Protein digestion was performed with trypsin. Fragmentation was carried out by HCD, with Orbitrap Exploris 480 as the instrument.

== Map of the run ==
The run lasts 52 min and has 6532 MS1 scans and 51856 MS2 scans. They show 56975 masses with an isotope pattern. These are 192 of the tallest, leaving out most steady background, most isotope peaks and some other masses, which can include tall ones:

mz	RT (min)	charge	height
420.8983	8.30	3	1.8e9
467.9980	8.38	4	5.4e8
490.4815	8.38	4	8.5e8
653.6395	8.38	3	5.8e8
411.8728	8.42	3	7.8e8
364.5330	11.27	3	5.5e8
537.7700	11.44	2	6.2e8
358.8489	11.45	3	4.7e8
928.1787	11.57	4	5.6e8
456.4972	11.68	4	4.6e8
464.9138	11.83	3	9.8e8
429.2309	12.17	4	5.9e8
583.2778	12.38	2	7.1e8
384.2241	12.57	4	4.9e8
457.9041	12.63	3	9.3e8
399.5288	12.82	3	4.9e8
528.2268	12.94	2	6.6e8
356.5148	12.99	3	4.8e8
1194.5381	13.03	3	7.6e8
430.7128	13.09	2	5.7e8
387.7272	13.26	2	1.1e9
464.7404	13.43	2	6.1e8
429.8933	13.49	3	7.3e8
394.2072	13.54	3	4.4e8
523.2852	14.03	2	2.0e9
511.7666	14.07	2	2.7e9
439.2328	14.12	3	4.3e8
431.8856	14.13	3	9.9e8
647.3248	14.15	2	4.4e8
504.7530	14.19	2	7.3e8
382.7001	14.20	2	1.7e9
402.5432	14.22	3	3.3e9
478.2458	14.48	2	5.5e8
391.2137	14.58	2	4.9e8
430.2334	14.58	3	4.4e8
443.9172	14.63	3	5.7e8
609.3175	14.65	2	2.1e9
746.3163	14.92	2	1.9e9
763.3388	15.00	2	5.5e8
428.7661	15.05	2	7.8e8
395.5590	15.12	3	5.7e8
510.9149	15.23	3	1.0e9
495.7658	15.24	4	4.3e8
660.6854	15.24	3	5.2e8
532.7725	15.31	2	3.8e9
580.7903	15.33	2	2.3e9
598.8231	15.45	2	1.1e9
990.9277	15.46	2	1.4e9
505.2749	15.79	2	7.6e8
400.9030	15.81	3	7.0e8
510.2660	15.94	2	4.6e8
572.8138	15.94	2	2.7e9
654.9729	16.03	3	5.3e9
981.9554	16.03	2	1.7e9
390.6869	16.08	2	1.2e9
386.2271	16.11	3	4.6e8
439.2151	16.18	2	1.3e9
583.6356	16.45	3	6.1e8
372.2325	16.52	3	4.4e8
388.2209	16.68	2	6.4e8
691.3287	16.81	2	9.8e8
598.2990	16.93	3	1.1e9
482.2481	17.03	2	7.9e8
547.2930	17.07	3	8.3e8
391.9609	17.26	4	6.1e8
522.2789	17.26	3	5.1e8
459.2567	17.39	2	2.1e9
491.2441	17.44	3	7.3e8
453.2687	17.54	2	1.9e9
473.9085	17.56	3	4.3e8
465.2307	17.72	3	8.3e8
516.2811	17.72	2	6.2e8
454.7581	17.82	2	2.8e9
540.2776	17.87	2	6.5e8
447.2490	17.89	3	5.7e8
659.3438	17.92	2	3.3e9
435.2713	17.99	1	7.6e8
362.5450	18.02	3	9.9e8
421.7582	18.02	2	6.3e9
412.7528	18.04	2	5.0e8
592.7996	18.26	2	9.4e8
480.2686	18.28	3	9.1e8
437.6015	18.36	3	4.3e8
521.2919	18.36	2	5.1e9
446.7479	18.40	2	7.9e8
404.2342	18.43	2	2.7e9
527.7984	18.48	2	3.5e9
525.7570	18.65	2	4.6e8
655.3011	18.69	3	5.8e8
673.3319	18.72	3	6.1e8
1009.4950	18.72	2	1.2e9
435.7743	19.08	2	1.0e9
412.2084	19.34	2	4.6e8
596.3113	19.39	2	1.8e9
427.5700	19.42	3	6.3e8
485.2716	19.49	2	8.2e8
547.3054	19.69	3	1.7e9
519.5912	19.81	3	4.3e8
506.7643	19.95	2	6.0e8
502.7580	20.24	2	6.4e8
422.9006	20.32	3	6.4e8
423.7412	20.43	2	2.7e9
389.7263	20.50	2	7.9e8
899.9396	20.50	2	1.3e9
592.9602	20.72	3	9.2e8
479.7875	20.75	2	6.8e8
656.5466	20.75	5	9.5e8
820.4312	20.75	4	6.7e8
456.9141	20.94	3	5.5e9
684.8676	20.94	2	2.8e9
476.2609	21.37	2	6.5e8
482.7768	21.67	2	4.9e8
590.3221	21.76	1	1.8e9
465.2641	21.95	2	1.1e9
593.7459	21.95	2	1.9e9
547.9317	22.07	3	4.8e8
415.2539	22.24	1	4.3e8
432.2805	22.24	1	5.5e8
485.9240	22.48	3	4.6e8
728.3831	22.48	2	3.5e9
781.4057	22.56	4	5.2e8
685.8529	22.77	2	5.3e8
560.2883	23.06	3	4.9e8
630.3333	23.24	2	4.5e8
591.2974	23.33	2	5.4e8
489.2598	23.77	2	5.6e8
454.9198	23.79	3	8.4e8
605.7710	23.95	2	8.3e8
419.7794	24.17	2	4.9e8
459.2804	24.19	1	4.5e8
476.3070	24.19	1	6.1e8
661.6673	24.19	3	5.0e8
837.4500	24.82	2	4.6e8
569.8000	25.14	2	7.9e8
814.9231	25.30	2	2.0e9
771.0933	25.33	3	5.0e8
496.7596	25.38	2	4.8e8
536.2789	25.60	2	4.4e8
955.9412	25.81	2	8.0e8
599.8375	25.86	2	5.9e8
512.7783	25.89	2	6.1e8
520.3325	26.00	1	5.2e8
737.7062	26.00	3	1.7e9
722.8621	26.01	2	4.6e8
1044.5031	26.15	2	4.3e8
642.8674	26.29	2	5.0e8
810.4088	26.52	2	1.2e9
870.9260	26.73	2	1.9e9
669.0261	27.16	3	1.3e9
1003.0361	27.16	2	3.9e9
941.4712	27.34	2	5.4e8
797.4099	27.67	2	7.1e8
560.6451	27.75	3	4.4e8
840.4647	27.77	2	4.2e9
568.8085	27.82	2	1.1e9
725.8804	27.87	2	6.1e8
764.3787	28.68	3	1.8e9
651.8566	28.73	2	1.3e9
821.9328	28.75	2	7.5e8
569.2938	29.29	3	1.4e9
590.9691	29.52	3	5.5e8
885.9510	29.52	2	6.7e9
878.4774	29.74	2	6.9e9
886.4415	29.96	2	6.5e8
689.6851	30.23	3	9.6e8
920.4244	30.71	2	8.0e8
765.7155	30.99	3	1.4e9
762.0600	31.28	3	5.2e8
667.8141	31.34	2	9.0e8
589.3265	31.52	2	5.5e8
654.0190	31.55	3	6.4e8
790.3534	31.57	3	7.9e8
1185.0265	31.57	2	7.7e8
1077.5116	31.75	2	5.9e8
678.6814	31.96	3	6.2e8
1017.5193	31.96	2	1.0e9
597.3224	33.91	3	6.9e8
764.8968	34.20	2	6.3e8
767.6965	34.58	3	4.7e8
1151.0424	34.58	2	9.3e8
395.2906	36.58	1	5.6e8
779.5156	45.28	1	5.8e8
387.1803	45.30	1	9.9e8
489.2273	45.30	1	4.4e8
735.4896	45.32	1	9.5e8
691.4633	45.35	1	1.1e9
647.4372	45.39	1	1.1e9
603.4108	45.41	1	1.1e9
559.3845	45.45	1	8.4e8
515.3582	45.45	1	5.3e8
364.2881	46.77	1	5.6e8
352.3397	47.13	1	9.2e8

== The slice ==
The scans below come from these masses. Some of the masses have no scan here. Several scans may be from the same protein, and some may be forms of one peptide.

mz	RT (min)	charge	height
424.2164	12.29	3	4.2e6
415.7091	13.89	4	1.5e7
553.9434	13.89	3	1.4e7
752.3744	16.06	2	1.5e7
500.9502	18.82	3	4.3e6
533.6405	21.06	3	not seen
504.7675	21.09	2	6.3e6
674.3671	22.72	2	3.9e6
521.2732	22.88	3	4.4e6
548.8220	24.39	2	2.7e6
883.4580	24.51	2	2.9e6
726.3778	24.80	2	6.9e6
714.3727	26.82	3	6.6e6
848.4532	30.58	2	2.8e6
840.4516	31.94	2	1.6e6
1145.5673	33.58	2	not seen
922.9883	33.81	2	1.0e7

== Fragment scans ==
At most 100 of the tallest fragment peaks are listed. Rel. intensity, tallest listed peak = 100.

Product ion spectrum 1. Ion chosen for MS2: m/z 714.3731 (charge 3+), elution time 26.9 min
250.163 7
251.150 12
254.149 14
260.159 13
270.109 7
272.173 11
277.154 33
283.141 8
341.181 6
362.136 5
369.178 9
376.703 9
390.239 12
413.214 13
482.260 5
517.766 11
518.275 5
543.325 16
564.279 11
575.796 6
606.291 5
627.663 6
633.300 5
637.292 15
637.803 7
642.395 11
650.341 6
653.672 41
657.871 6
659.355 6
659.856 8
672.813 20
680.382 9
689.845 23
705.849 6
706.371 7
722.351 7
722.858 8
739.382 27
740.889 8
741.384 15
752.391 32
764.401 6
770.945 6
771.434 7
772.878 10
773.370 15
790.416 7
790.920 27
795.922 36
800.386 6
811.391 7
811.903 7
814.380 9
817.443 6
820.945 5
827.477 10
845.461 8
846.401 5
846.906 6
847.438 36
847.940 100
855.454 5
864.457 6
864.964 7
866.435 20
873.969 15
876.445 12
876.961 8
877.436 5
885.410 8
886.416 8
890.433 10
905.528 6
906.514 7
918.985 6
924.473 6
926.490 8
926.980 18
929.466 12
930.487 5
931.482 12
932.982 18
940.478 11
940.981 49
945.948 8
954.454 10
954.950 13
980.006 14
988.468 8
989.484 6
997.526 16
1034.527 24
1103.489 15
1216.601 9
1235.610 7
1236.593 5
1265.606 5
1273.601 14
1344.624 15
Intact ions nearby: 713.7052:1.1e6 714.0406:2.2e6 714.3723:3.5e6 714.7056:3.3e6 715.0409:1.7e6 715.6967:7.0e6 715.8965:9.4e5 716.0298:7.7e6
Fragment matches: 413.214 [y3+], 752.391 [y6+], 376.703 [y6++], 866.435 [y7+], 1034.527 [y9+], 517.766 [y9++], 1235.610 [y11+], 876.445 [y15++], 932.982 [y16++], 277.154 [b2+], 390.239 [b3+], 906.514 [b7+], 811.391 [y14-NH3++], 924.473 [b16-H2O++], 989.484 [b17-NH3++]
Likeliest peptide: YIILQQFSNPANPEIHEK 90%

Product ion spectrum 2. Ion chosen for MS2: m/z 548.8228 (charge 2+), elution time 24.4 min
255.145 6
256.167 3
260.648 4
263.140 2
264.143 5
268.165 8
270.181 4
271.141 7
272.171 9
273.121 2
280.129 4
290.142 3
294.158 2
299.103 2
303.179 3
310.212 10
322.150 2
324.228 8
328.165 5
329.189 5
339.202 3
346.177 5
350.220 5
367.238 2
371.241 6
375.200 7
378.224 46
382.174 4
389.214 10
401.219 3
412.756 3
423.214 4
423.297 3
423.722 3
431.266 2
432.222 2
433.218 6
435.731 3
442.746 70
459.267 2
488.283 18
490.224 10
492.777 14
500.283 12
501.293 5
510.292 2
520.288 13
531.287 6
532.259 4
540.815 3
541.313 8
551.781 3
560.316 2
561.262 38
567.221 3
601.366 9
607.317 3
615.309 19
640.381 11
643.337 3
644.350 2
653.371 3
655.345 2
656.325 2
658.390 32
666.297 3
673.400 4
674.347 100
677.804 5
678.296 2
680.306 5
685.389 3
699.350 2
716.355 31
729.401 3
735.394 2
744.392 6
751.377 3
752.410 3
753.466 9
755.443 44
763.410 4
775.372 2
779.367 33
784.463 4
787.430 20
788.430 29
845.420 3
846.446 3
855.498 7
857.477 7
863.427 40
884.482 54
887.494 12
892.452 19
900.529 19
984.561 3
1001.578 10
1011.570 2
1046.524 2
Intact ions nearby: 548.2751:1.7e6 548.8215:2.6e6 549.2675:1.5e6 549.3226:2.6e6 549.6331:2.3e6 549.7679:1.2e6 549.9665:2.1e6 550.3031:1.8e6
Fragment matches: 375.200 [y3+], 490.224 [y4+], 561.262 [y5+], 674.347 [y6+], 787.430 [y7+], 884.482 [y8+], 442.746 [y8++], 310.212 [b3+], 423.297 [b4+], 324.228 [int PII], 510.292 [int PIIAD]
Likeliest peptide: IVPIIADEAR 99%
Probably co-isolated: LVHGEADGLPGLVVDR [z=3] - 350.220 [b3+], 389.214 [y3+], 488.283 [y4+], 601.366 [y5+], 607.317 [b6+], 658.390 [y6+], 755.443 [y7+], 779.367 [b8+], 892.452 [b9+], 1046.524 [b11+]

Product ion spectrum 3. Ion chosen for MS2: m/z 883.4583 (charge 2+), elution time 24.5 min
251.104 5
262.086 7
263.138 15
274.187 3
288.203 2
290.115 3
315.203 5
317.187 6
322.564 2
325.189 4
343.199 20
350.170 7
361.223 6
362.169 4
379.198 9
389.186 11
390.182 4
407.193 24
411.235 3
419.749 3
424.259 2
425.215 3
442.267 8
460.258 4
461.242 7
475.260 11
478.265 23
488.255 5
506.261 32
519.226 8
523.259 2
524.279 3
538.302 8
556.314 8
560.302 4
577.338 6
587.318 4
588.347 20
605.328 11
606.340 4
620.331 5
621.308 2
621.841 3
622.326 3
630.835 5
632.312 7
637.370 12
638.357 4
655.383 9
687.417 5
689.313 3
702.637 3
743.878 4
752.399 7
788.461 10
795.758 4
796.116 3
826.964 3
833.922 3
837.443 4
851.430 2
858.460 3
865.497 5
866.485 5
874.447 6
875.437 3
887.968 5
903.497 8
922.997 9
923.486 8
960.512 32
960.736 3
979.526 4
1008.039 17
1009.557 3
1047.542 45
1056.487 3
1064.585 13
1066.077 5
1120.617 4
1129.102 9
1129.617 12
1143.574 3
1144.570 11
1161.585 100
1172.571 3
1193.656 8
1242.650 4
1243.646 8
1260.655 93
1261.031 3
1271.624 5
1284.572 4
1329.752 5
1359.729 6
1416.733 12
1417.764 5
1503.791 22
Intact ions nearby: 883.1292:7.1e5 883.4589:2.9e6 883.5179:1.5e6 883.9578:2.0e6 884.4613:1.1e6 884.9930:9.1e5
Fragment matches: 274.187 [y2+], 361.223 [y3+], 475.260 [y4+], 588.347 [y5+], 687.417 [y6+], 788.461 [y7+], 903.497 [y8+], 960.512 [y9+], 1047.542 [y10+], 524.279 [y10++], 1161.585 [y11+], 1260.655 [y12+], 630.835 [y12++], 1359.729 [y13+], 1416.733 [y14+], 1503.791 [y15+], 752.399 [y15++], 833.922 [y16++], 263.138 [b2+], 350.170 [b3+], 407.193 [b4+], 506.261 [b5+], 605.328 [b6+], 1143.574 [y11-H2O+], 1144.570 [y11-NH3+], 1242.650 [y12-H2O+], 1243.646 [y12-NH3+], 622.326 [y12-NH3++], 743.878 [y15-NH3++], 389.186 [b4-H2O+], 488.255 [b5-H2O+], 587.318 [b6-H2O+], 379.198 [a4+], 478.265 [a5+], 577.338 [a6+], 874.447 [precursor-H2O++], 251.104 [int YS], 343.199 [int SGVV]
Likeliest peptide: VYSGVVNSGDTVLNSVR 99%

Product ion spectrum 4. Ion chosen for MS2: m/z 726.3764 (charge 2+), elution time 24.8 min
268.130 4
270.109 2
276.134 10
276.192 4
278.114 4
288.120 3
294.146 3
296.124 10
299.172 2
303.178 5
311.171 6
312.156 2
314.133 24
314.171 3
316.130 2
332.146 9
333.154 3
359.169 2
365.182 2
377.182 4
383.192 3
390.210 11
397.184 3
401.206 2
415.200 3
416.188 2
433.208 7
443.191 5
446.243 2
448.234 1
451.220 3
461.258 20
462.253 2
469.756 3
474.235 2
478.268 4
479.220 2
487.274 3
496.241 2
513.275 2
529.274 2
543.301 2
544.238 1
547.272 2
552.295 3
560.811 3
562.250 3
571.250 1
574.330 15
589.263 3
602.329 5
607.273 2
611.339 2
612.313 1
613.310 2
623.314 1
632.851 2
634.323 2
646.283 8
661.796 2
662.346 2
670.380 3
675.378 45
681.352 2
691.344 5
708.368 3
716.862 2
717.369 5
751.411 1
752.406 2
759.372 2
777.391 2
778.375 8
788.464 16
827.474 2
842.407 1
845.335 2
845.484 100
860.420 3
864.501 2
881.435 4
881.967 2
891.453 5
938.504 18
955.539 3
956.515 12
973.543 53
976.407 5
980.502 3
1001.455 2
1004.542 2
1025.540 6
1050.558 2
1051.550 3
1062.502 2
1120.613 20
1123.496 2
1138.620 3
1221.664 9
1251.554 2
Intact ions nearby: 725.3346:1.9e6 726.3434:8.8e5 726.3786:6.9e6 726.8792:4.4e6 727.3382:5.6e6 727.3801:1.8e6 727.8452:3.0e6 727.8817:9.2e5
Fragment matches: 303.178 [y3+], 390.210 [y4+], 574.330 [y6+], 675.378 [y7+], 788.464 [y8+], 845.484 [y9+], 973.543 [y10+], 487.274 [y10++], 1120.613 [y11+], 560.811 [y11++], 1221.664 [y12+], 611.339 [y12++], 332.146 [b3+], 479.220 [b4+], 607.273 [b5+], 827.474 [y9-H2O+], 955.539 [y10-H2O+], 956.515 [y10-NH3+], 478.268 [y10-H2O++], 552.295 [y11-NH3++], 602.329 [y12-H2O++], 314.133 [b3-H2O+], 589.263 [b5-H2O+], 646.283 [b6-H2O+], 759.372 [b7-H2O+], 860.420 [b8-H2O+], 451.220 [a4+], 717.369 [precursor-H2O++], 276.134 [int FQ], 299.172 [int QGL], 333.154 [int FQG], 359.169 [int TFQ-H2O], 377.182 [int TFQ], 446.243 [int FQGL]
Likeliest peptide: ETTFQGLTIASGAR 99%

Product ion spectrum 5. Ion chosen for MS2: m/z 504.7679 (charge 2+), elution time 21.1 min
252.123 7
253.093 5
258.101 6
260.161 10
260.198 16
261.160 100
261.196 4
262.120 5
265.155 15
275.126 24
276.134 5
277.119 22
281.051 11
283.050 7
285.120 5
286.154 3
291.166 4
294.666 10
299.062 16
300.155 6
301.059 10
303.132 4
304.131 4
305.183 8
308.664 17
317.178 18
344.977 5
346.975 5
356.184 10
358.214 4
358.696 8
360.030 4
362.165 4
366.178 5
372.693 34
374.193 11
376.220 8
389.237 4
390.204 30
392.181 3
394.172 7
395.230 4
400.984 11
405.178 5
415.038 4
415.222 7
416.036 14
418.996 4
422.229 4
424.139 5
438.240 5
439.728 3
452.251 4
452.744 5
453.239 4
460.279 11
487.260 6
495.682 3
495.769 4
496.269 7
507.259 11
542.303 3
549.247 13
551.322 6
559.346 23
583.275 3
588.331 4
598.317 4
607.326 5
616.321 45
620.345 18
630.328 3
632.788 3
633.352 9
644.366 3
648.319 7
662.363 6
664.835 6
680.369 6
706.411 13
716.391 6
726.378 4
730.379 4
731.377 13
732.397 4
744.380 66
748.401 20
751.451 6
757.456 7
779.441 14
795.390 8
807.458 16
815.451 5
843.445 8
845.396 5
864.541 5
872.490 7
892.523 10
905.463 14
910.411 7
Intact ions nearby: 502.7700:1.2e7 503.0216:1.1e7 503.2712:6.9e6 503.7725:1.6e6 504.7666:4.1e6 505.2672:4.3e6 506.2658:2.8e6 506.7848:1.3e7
Fragment matches: 260.198 [y2+], 389.237 [y3+], 460.279 [y4+], 559.346 [y5+], 706.411 [y6+], 807.458 [y7+], 303.132 [b3+], 395.230 [y7-H2O++], 452.251 [y8-H2O++], 452.744 [y8-NH3++], 285.120 [b3-H2O+], 845.396 [b8-NH3+], 495.769 [precursor-H2O++]
Likeliest peptide: SNTFVAELK 80%

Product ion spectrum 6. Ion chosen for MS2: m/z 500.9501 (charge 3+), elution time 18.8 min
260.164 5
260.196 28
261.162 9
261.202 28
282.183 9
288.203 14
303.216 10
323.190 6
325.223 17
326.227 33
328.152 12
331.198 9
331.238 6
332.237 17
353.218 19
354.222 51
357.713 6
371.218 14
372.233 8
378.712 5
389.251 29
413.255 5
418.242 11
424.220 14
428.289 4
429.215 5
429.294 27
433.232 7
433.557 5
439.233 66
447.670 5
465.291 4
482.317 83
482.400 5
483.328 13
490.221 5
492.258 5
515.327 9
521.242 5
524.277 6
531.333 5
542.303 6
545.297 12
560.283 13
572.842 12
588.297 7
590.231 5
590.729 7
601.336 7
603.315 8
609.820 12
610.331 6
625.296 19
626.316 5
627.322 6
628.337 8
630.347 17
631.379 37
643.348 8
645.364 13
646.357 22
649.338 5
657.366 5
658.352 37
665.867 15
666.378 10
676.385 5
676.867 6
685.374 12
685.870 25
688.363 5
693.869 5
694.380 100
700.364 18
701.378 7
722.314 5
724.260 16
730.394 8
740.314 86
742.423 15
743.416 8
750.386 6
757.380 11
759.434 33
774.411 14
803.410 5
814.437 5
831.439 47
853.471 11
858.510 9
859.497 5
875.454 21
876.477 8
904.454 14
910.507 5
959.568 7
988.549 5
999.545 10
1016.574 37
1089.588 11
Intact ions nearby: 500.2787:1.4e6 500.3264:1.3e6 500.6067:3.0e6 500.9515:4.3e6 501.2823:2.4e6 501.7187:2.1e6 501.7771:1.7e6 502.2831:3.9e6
Fragment matches: 288.203 [y2+], 389.251 [y3+], 631.379 [y5+], 759.434 [y6+], 858.510 [y7+], 959.568 [y8+], 1016.574 [y9+], 572.842 [y10++], 630.347 [y11++], 665.867 [y12++], 694.380 [y13++], 542.303 [b6+], 643.348 [b7+], 742.423 [b8+], 371.218 [y6-H2O++], 999.545 [y9-NH3+], 657.366 [y12-NH3++], 685.374 [y13-H2O++], 685.870 [y13-NH3++], 524.277 [b6-H2O+], 626.316 [b7-NH3+]
Likeliest peptide: IGADKGTVQEITLR 99%

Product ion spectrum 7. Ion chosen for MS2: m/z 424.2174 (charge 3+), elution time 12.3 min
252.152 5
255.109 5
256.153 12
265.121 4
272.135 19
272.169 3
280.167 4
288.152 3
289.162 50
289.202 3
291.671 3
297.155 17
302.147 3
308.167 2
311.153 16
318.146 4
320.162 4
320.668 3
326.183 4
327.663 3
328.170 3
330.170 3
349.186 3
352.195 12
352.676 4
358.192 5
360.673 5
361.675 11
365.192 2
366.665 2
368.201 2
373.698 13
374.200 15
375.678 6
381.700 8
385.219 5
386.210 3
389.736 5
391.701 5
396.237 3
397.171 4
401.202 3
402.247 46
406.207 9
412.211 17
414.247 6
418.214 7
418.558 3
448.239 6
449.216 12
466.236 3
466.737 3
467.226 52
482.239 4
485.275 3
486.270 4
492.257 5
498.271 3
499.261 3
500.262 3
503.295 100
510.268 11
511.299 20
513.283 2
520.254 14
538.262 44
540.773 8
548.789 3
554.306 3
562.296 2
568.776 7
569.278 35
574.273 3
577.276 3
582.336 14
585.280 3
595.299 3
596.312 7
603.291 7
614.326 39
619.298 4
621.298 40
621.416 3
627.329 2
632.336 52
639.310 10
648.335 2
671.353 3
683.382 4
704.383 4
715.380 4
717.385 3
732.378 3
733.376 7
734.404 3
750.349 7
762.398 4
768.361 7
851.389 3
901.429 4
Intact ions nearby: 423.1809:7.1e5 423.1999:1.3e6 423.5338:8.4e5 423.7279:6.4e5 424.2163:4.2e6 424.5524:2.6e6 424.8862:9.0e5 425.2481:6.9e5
Fragment matches: -
Likeliest peptide: none found

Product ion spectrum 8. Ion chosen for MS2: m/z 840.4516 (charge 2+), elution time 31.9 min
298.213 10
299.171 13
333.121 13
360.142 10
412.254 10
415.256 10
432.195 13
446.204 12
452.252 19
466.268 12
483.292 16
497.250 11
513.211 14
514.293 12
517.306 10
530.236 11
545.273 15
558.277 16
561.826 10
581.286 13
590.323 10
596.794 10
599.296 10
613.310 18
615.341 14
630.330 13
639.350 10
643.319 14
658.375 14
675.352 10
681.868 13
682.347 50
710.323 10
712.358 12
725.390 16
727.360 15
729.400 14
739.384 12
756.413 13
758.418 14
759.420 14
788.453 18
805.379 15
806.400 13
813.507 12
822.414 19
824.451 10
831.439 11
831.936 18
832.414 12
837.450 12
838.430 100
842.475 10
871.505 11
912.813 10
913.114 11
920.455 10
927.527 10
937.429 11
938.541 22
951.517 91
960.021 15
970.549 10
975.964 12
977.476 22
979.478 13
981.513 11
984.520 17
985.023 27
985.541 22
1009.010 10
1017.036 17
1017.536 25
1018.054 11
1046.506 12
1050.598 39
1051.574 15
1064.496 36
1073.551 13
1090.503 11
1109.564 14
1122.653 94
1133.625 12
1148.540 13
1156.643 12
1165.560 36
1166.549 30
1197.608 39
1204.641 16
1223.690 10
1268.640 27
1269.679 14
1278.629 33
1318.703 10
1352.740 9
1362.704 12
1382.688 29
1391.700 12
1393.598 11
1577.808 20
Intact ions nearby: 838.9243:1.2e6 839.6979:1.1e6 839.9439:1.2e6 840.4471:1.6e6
Fragment matches: 452.252 [y4+], 581.286 [y5+], 682.347 [y6+], 838.430 [y8+], 951.517 [y9+], 1050.598 [y10+], 1197.608 [y11+], 1268.640 [y12+], 1382.688 [y13+], 298.213 [b3+], 412.254 [b4+], 483.292 [b5+], 630.330 [b6+], 729.400 [b7+], 842.475 [b8+], 1133.625 [y11-CH4SO+], 1318.703 [y13-CH4SO+], 739.384 [y14-H2O++], 466.268 [b5-NH3+], 613.310 [b6-NH3+], 712.358 [b7-NH3+], 831.439 [precursor-H2O++], 831.936 [precursor-NH3++], 299.171 [int LNA], 333.121 [int NAM(ox)], 446.204 [int LNAM(ox)]
Likeliest peptide: ALLNAM(ox)VIGVTEGFTK 99%

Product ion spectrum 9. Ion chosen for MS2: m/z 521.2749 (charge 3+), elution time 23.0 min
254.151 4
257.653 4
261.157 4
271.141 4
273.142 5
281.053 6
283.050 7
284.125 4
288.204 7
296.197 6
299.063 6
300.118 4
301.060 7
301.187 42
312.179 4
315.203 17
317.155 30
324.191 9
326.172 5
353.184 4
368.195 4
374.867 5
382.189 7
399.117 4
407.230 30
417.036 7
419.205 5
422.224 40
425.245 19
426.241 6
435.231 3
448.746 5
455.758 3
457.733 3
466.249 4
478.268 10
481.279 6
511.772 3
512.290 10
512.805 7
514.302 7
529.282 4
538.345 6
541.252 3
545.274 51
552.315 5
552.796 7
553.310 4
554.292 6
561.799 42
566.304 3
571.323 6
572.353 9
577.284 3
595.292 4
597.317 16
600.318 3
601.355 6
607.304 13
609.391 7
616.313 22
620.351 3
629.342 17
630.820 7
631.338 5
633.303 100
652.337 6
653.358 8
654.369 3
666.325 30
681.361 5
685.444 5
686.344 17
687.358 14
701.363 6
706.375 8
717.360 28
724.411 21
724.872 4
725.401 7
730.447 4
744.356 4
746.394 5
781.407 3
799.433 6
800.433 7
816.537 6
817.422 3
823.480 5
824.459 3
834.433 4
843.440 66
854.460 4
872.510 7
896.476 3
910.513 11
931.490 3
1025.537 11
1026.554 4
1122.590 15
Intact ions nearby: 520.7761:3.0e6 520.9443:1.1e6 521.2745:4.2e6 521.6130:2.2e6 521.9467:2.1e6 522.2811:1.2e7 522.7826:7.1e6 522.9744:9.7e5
Fragment matches: 315.203 [y3+], 571.323 [y5+], 686.344 [y6+], 799.433 [y7+], 896.476 [y8+], 448.746 [y8++], 595.292 [b5+], 666.325 [b6+], 382.189 [b7++], 426.241 [y4-NH3+], 554.292 [y5-NH3+], 577.284 [b5-H2O+], 781.407 [precursor++]
Likeliest peptide: GDFKFAPLDQQPKA 90%

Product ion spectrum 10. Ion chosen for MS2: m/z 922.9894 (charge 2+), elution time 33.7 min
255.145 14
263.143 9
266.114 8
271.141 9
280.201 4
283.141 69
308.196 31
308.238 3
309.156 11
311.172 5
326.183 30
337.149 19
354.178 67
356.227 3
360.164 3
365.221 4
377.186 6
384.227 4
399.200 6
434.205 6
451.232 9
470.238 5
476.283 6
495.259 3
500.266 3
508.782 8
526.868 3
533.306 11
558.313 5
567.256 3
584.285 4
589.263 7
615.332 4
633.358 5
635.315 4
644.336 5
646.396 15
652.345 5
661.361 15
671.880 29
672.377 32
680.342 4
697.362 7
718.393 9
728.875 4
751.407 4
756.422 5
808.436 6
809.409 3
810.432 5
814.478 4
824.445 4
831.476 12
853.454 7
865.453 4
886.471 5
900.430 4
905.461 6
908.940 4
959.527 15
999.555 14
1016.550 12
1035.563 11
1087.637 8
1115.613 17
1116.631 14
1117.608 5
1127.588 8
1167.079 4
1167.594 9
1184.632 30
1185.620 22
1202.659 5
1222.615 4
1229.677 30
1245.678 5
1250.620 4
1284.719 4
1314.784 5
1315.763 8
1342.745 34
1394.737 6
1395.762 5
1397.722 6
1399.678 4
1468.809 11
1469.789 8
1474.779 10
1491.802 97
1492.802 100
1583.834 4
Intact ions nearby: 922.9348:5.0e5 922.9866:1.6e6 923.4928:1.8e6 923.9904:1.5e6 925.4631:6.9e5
Fragment matches: -
Likeliest peptide: none found

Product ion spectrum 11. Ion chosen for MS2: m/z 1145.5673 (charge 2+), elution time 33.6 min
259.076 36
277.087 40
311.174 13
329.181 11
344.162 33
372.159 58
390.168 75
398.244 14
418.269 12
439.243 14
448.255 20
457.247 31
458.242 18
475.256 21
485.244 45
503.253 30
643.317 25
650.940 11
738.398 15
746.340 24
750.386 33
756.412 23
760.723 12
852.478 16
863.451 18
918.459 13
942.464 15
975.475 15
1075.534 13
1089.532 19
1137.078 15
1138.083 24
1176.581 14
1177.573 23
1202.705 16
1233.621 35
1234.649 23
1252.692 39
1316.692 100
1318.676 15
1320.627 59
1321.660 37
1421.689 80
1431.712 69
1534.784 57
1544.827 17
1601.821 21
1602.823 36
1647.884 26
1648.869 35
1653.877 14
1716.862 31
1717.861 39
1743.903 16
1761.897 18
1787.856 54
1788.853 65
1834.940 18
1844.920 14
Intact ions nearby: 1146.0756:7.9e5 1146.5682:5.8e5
Fragment matches: 418.269 [y4+], 750.386 [y7+], 863.451 [y8+], 1316.692 [y12+], 1431.712 [y13+], 1544.827 [y14+], 1601.821 [y15+], 1716.862 [y16+], 1787.856 [y17+], 277.087 [b2+], 390.168 [b3+], 503.253 [b4+], 746.340 [b7+], 1252.692 [y12-CH4SO+], 942.464 [y18-NH3++], 259.076 [b2-H2O+], 372.159 [b3-H2O+], 485.244 [b4-H2O+], 475.256 [a4+], 1137.078 [precursor-NH3++], 1602.823 [y15+ 13C], 1717.861 [y16+ 13C], 1788.853 [y17+ 13C]
Likeliest peptide: EM(ox)LIADGIDPNELLNAM(ox)AVTK 99%

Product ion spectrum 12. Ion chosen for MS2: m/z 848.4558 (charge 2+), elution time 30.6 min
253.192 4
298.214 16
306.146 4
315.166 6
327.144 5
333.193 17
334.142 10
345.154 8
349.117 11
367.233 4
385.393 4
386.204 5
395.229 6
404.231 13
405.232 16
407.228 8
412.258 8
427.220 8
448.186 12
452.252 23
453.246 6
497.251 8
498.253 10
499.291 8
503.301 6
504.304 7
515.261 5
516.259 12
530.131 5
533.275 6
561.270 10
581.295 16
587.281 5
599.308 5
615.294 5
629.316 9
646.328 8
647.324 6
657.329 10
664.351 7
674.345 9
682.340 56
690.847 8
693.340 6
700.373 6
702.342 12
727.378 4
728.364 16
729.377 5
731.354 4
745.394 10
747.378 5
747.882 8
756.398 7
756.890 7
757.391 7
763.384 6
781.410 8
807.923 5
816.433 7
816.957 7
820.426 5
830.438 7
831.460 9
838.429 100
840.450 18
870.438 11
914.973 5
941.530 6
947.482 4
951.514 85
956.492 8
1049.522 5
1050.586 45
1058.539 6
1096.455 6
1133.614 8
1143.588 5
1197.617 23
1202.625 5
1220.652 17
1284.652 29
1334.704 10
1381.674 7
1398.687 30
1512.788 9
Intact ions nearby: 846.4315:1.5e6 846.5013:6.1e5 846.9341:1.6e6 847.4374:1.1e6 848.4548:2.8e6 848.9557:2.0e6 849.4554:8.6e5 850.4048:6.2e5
Relative to scan 8, this peptide measures about 16.01 Da heavier. Recurring here: scan 8's b3+, b4+, y4+, y5+, y6+, y8+, y9+ and y10+. Shifted by that mass: that scan's b6+ to 646.328, b7+ to 745.394, y12+ to 1284.652, y13+ to 1398.687.
Fragment matches: 395.229 [y3+], 452.252 [y4+], 581.295 [y5+], 682.340 [y6+], 781.410 [y7+], 838.429 [y8+], 951.514 [y9+], 1050.586 [y10+], 1284.652 [y12+], 1398.687 [y13+], 756.398 [y14++], 298.214 [b3+], 412.258 [b4+], 646.328 [b6+], 745.394 [b7+], 820.426 [y8-H2O+], 1381.674 [y13-NH3+], 690.847 [y13-H2O++], 747.882 [y14-NH3++], 727.378 [b7-H2O+], 728.364 [b7-NH3+], 306.146 [int GFT], 334.142 [int AM(diox)V], 349.117 [int NAM(diox)], 448.186 [int NAM(diox)V]
Likeliest peptide: ALLNAM(diox)VIGVTEGFTK 85%

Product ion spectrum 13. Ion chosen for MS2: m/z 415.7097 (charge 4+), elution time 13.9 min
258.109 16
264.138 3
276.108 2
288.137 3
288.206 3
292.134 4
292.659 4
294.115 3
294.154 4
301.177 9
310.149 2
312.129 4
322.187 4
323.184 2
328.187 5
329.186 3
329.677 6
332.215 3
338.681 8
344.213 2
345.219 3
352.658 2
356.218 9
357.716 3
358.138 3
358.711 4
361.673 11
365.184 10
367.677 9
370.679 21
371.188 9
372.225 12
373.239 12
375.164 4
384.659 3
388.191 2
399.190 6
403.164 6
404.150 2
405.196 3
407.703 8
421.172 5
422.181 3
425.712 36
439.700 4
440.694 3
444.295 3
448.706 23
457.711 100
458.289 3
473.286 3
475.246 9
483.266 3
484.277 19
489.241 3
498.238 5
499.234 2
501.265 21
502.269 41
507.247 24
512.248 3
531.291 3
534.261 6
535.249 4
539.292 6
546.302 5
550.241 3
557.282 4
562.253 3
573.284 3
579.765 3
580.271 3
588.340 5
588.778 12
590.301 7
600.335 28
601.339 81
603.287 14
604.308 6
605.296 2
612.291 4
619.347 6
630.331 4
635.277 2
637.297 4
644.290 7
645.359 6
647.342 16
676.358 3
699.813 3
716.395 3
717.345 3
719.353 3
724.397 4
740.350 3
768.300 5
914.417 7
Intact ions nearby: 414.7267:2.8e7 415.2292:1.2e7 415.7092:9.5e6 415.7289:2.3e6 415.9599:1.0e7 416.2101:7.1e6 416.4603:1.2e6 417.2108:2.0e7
Fragment matches: 365.184 [y3+], 603.287 [y5+], 740.350 [y6+], 370.679 [y6++], 914.417 [y8+], 457.711 [y8++], 507.247 [y9++], 588.778 [y10++], 356.218 [b3+], 484.277 [b4+], 647.342 [b5+], 539.292 [y5-CH4SO+], 676.358 [y6-CH4SO+], 338.681 [y6-CH4SO++], 361.673 [y6-H2O++], 425.712 [y8-CH4SO++], 448.706 [y8-H2O++], 475.246 [y9-CH4SO++], 498.238 [y9-H2O++], 644.290 [y11-NH3++], 619.347 [a5+], 310.149 [int THA], 312.129 [int SSH], 403.164 [int EQY-H2O], 421.172 [int EQY]
Likeliest peptide: LIEQYVSSHTHAM(ox)K 99%
Probably co-isolated: DLVEGAPK [z=2] - 328.187 [b3+], 372.225 [y4+], 501.265 [y5+], 600.335 [y6+]

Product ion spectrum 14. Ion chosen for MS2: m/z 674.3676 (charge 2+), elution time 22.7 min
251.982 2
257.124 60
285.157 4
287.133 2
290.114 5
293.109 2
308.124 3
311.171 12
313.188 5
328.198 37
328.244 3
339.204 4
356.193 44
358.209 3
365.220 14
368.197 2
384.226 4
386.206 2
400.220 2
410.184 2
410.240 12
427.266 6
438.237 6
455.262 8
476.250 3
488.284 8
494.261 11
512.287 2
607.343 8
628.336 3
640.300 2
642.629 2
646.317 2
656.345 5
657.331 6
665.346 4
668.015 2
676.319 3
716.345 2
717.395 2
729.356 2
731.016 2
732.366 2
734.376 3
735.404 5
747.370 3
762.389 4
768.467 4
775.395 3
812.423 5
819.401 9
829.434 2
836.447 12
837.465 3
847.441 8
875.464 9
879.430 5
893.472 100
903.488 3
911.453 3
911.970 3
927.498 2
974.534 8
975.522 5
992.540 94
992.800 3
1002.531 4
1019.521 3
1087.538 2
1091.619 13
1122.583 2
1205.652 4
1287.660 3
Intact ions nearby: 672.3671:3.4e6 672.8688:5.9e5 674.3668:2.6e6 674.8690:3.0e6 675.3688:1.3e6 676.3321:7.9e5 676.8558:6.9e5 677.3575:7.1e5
Fragment matches: 365.220 [y3+], 494.261 [y4+], 607.343 [y5+], 735.404 [y6+], 836.447 [y7+], 893.472 [y8+], 992.540 [y9+], 1091.619 [y10+], 1205.652 [y11+], 257.124 [b3+], 356.193 [b4+], 455.262 [b5+], 512.287 [b6+], 476.250 [y4-H2O+], 717.395 [y6-H2O+], 875.464 [y8-H2O+], 974.534 [y9-H2O+], 975.522 [y9-NH3+], 438.237 [b5-NH3+], 328.198 [a4+], 427.266 [a5+], 285.157 [int ANV], 287.133 [int GTQ], 313.188 [int NVV], 384.226 [int ANVV], 386.206 [int VGTQ], 400.220 [int GTQI]
Likeliest peptide: AANVVGTQIEFAK 99%

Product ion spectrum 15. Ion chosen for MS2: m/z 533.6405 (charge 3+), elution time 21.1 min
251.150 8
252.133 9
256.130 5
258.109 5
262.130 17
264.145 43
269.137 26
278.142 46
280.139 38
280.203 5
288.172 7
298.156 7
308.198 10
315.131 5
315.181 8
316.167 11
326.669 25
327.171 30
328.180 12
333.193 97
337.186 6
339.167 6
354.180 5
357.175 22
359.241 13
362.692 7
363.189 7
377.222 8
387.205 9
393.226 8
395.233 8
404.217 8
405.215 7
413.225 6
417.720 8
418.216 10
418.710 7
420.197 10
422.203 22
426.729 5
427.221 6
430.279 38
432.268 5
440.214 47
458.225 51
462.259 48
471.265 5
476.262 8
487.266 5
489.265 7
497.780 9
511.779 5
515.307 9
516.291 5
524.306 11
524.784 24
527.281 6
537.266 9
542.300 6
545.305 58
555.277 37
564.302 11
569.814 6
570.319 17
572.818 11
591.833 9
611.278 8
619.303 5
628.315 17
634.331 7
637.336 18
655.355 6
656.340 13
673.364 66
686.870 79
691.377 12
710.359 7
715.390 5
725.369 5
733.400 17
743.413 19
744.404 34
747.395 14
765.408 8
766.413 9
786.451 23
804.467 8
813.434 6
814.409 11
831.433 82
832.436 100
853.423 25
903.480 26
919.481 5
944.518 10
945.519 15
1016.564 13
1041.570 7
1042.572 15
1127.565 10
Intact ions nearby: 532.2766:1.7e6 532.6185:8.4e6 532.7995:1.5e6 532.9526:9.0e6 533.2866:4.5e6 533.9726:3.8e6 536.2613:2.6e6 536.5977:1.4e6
Fragment matches: 747.395 [y6+], 903.480 [y8+], 1016.564 [y9+], 572.818 [y10++], 637.336 [y11++], 686.870 [y12++], 743.413 [y13++], 564.302 [y10-NH3++]
Likeliest peptide: IIVEQLGVKEDEVK 90%

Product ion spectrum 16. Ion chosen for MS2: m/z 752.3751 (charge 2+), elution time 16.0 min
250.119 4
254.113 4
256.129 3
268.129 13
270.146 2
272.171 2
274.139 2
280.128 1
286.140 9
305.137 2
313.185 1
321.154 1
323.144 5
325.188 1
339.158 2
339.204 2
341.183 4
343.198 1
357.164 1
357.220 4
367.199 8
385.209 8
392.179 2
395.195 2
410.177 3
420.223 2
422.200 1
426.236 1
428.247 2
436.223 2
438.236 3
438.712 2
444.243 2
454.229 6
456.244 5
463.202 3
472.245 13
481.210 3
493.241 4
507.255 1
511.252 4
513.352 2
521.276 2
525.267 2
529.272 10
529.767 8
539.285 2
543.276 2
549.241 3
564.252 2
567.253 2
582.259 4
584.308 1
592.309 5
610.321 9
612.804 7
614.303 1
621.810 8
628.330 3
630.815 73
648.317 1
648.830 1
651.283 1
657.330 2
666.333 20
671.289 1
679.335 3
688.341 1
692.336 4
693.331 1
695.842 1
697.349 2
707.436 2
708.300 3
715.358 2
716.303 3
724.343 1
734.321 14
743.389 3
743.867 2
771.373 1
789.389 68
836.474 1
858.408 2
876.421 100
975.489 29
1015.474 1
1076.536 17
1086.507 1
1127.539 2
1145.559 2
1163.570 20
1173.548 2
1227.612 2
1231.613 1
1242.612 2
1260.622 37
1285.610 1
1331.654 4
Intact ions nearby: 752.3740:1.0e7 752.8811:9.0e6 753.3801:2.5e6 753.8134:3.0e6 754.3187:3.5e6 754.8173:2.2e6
Fragment matches: 692.336 [y6+], 789.389 [y7+], 395.195 [y7++], 876.421 [y8+], 438.712 [y8++], 1076.536 [y10+], 1163.570 [y11+], 1260.622 [y12+], 630.815 [y12++], 1331.654 [y13+], 666.333 [y13++], 341.183 [b4+], 628.330 [b7+], 715.358 [b8+], 771.373 [y7-H2O+], 858.408 [y8-H2O+], 529.767 [y10-H2O++], 1145.559 [y11-H2O+], 1242.612 [y12-H2O+], 621.810 [y12-H2O++], 657.330 [y13-H2O++], 511.252 [b6-H2O+], 610.321 [b7-H2O+], 697.349 [b8-H2O+], 313.185 [a4+], 743.867 [precursor-NH3++], 256.129 [int APS], 268.129 [int PST-H2O], 270.146 [int TAP], 286.140 [int PST], 385.209 [int PSTV]
Likeliest peptide: ATAPSTVSPYGPEAR 99%

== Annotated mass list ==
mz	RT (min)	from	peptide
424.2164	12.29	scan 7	not assigned
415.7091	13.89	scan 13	LIEQYVSSHTHAM(ox)K
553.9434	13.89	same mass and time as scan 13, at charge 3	LIEQYVSSHTHAM(ox)K
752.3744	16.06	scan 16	ATAPSTVSPYGPEAR
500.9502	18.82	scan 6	IGADKGTVQEITLR
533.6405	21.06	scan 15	IIVEQLGVKEDEVK
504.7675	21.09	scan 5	SNTFVAELK (uncertain)
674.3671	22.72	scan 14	AANVVGTQIEFAK
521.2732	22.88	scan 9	GDFKFAPLDQQPKA
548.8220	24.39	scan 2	IVPIIADEAR
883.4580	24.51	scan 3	VYSGVVNSGDTVLNSVR
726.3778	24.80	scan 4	ETTFQGLTIASGAR
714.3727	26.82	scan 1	YIILQQFSNPANPEIHEK
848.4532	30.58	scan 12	ALLNAM(diox)VIGVTEGFTK
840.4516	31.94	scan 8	ALLNAM(ox)VIGVTEGFTK
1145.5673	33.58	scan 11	EM(ox)LIADGIDPNELLNAM(ox)AVTK
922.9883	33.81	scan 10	not assigned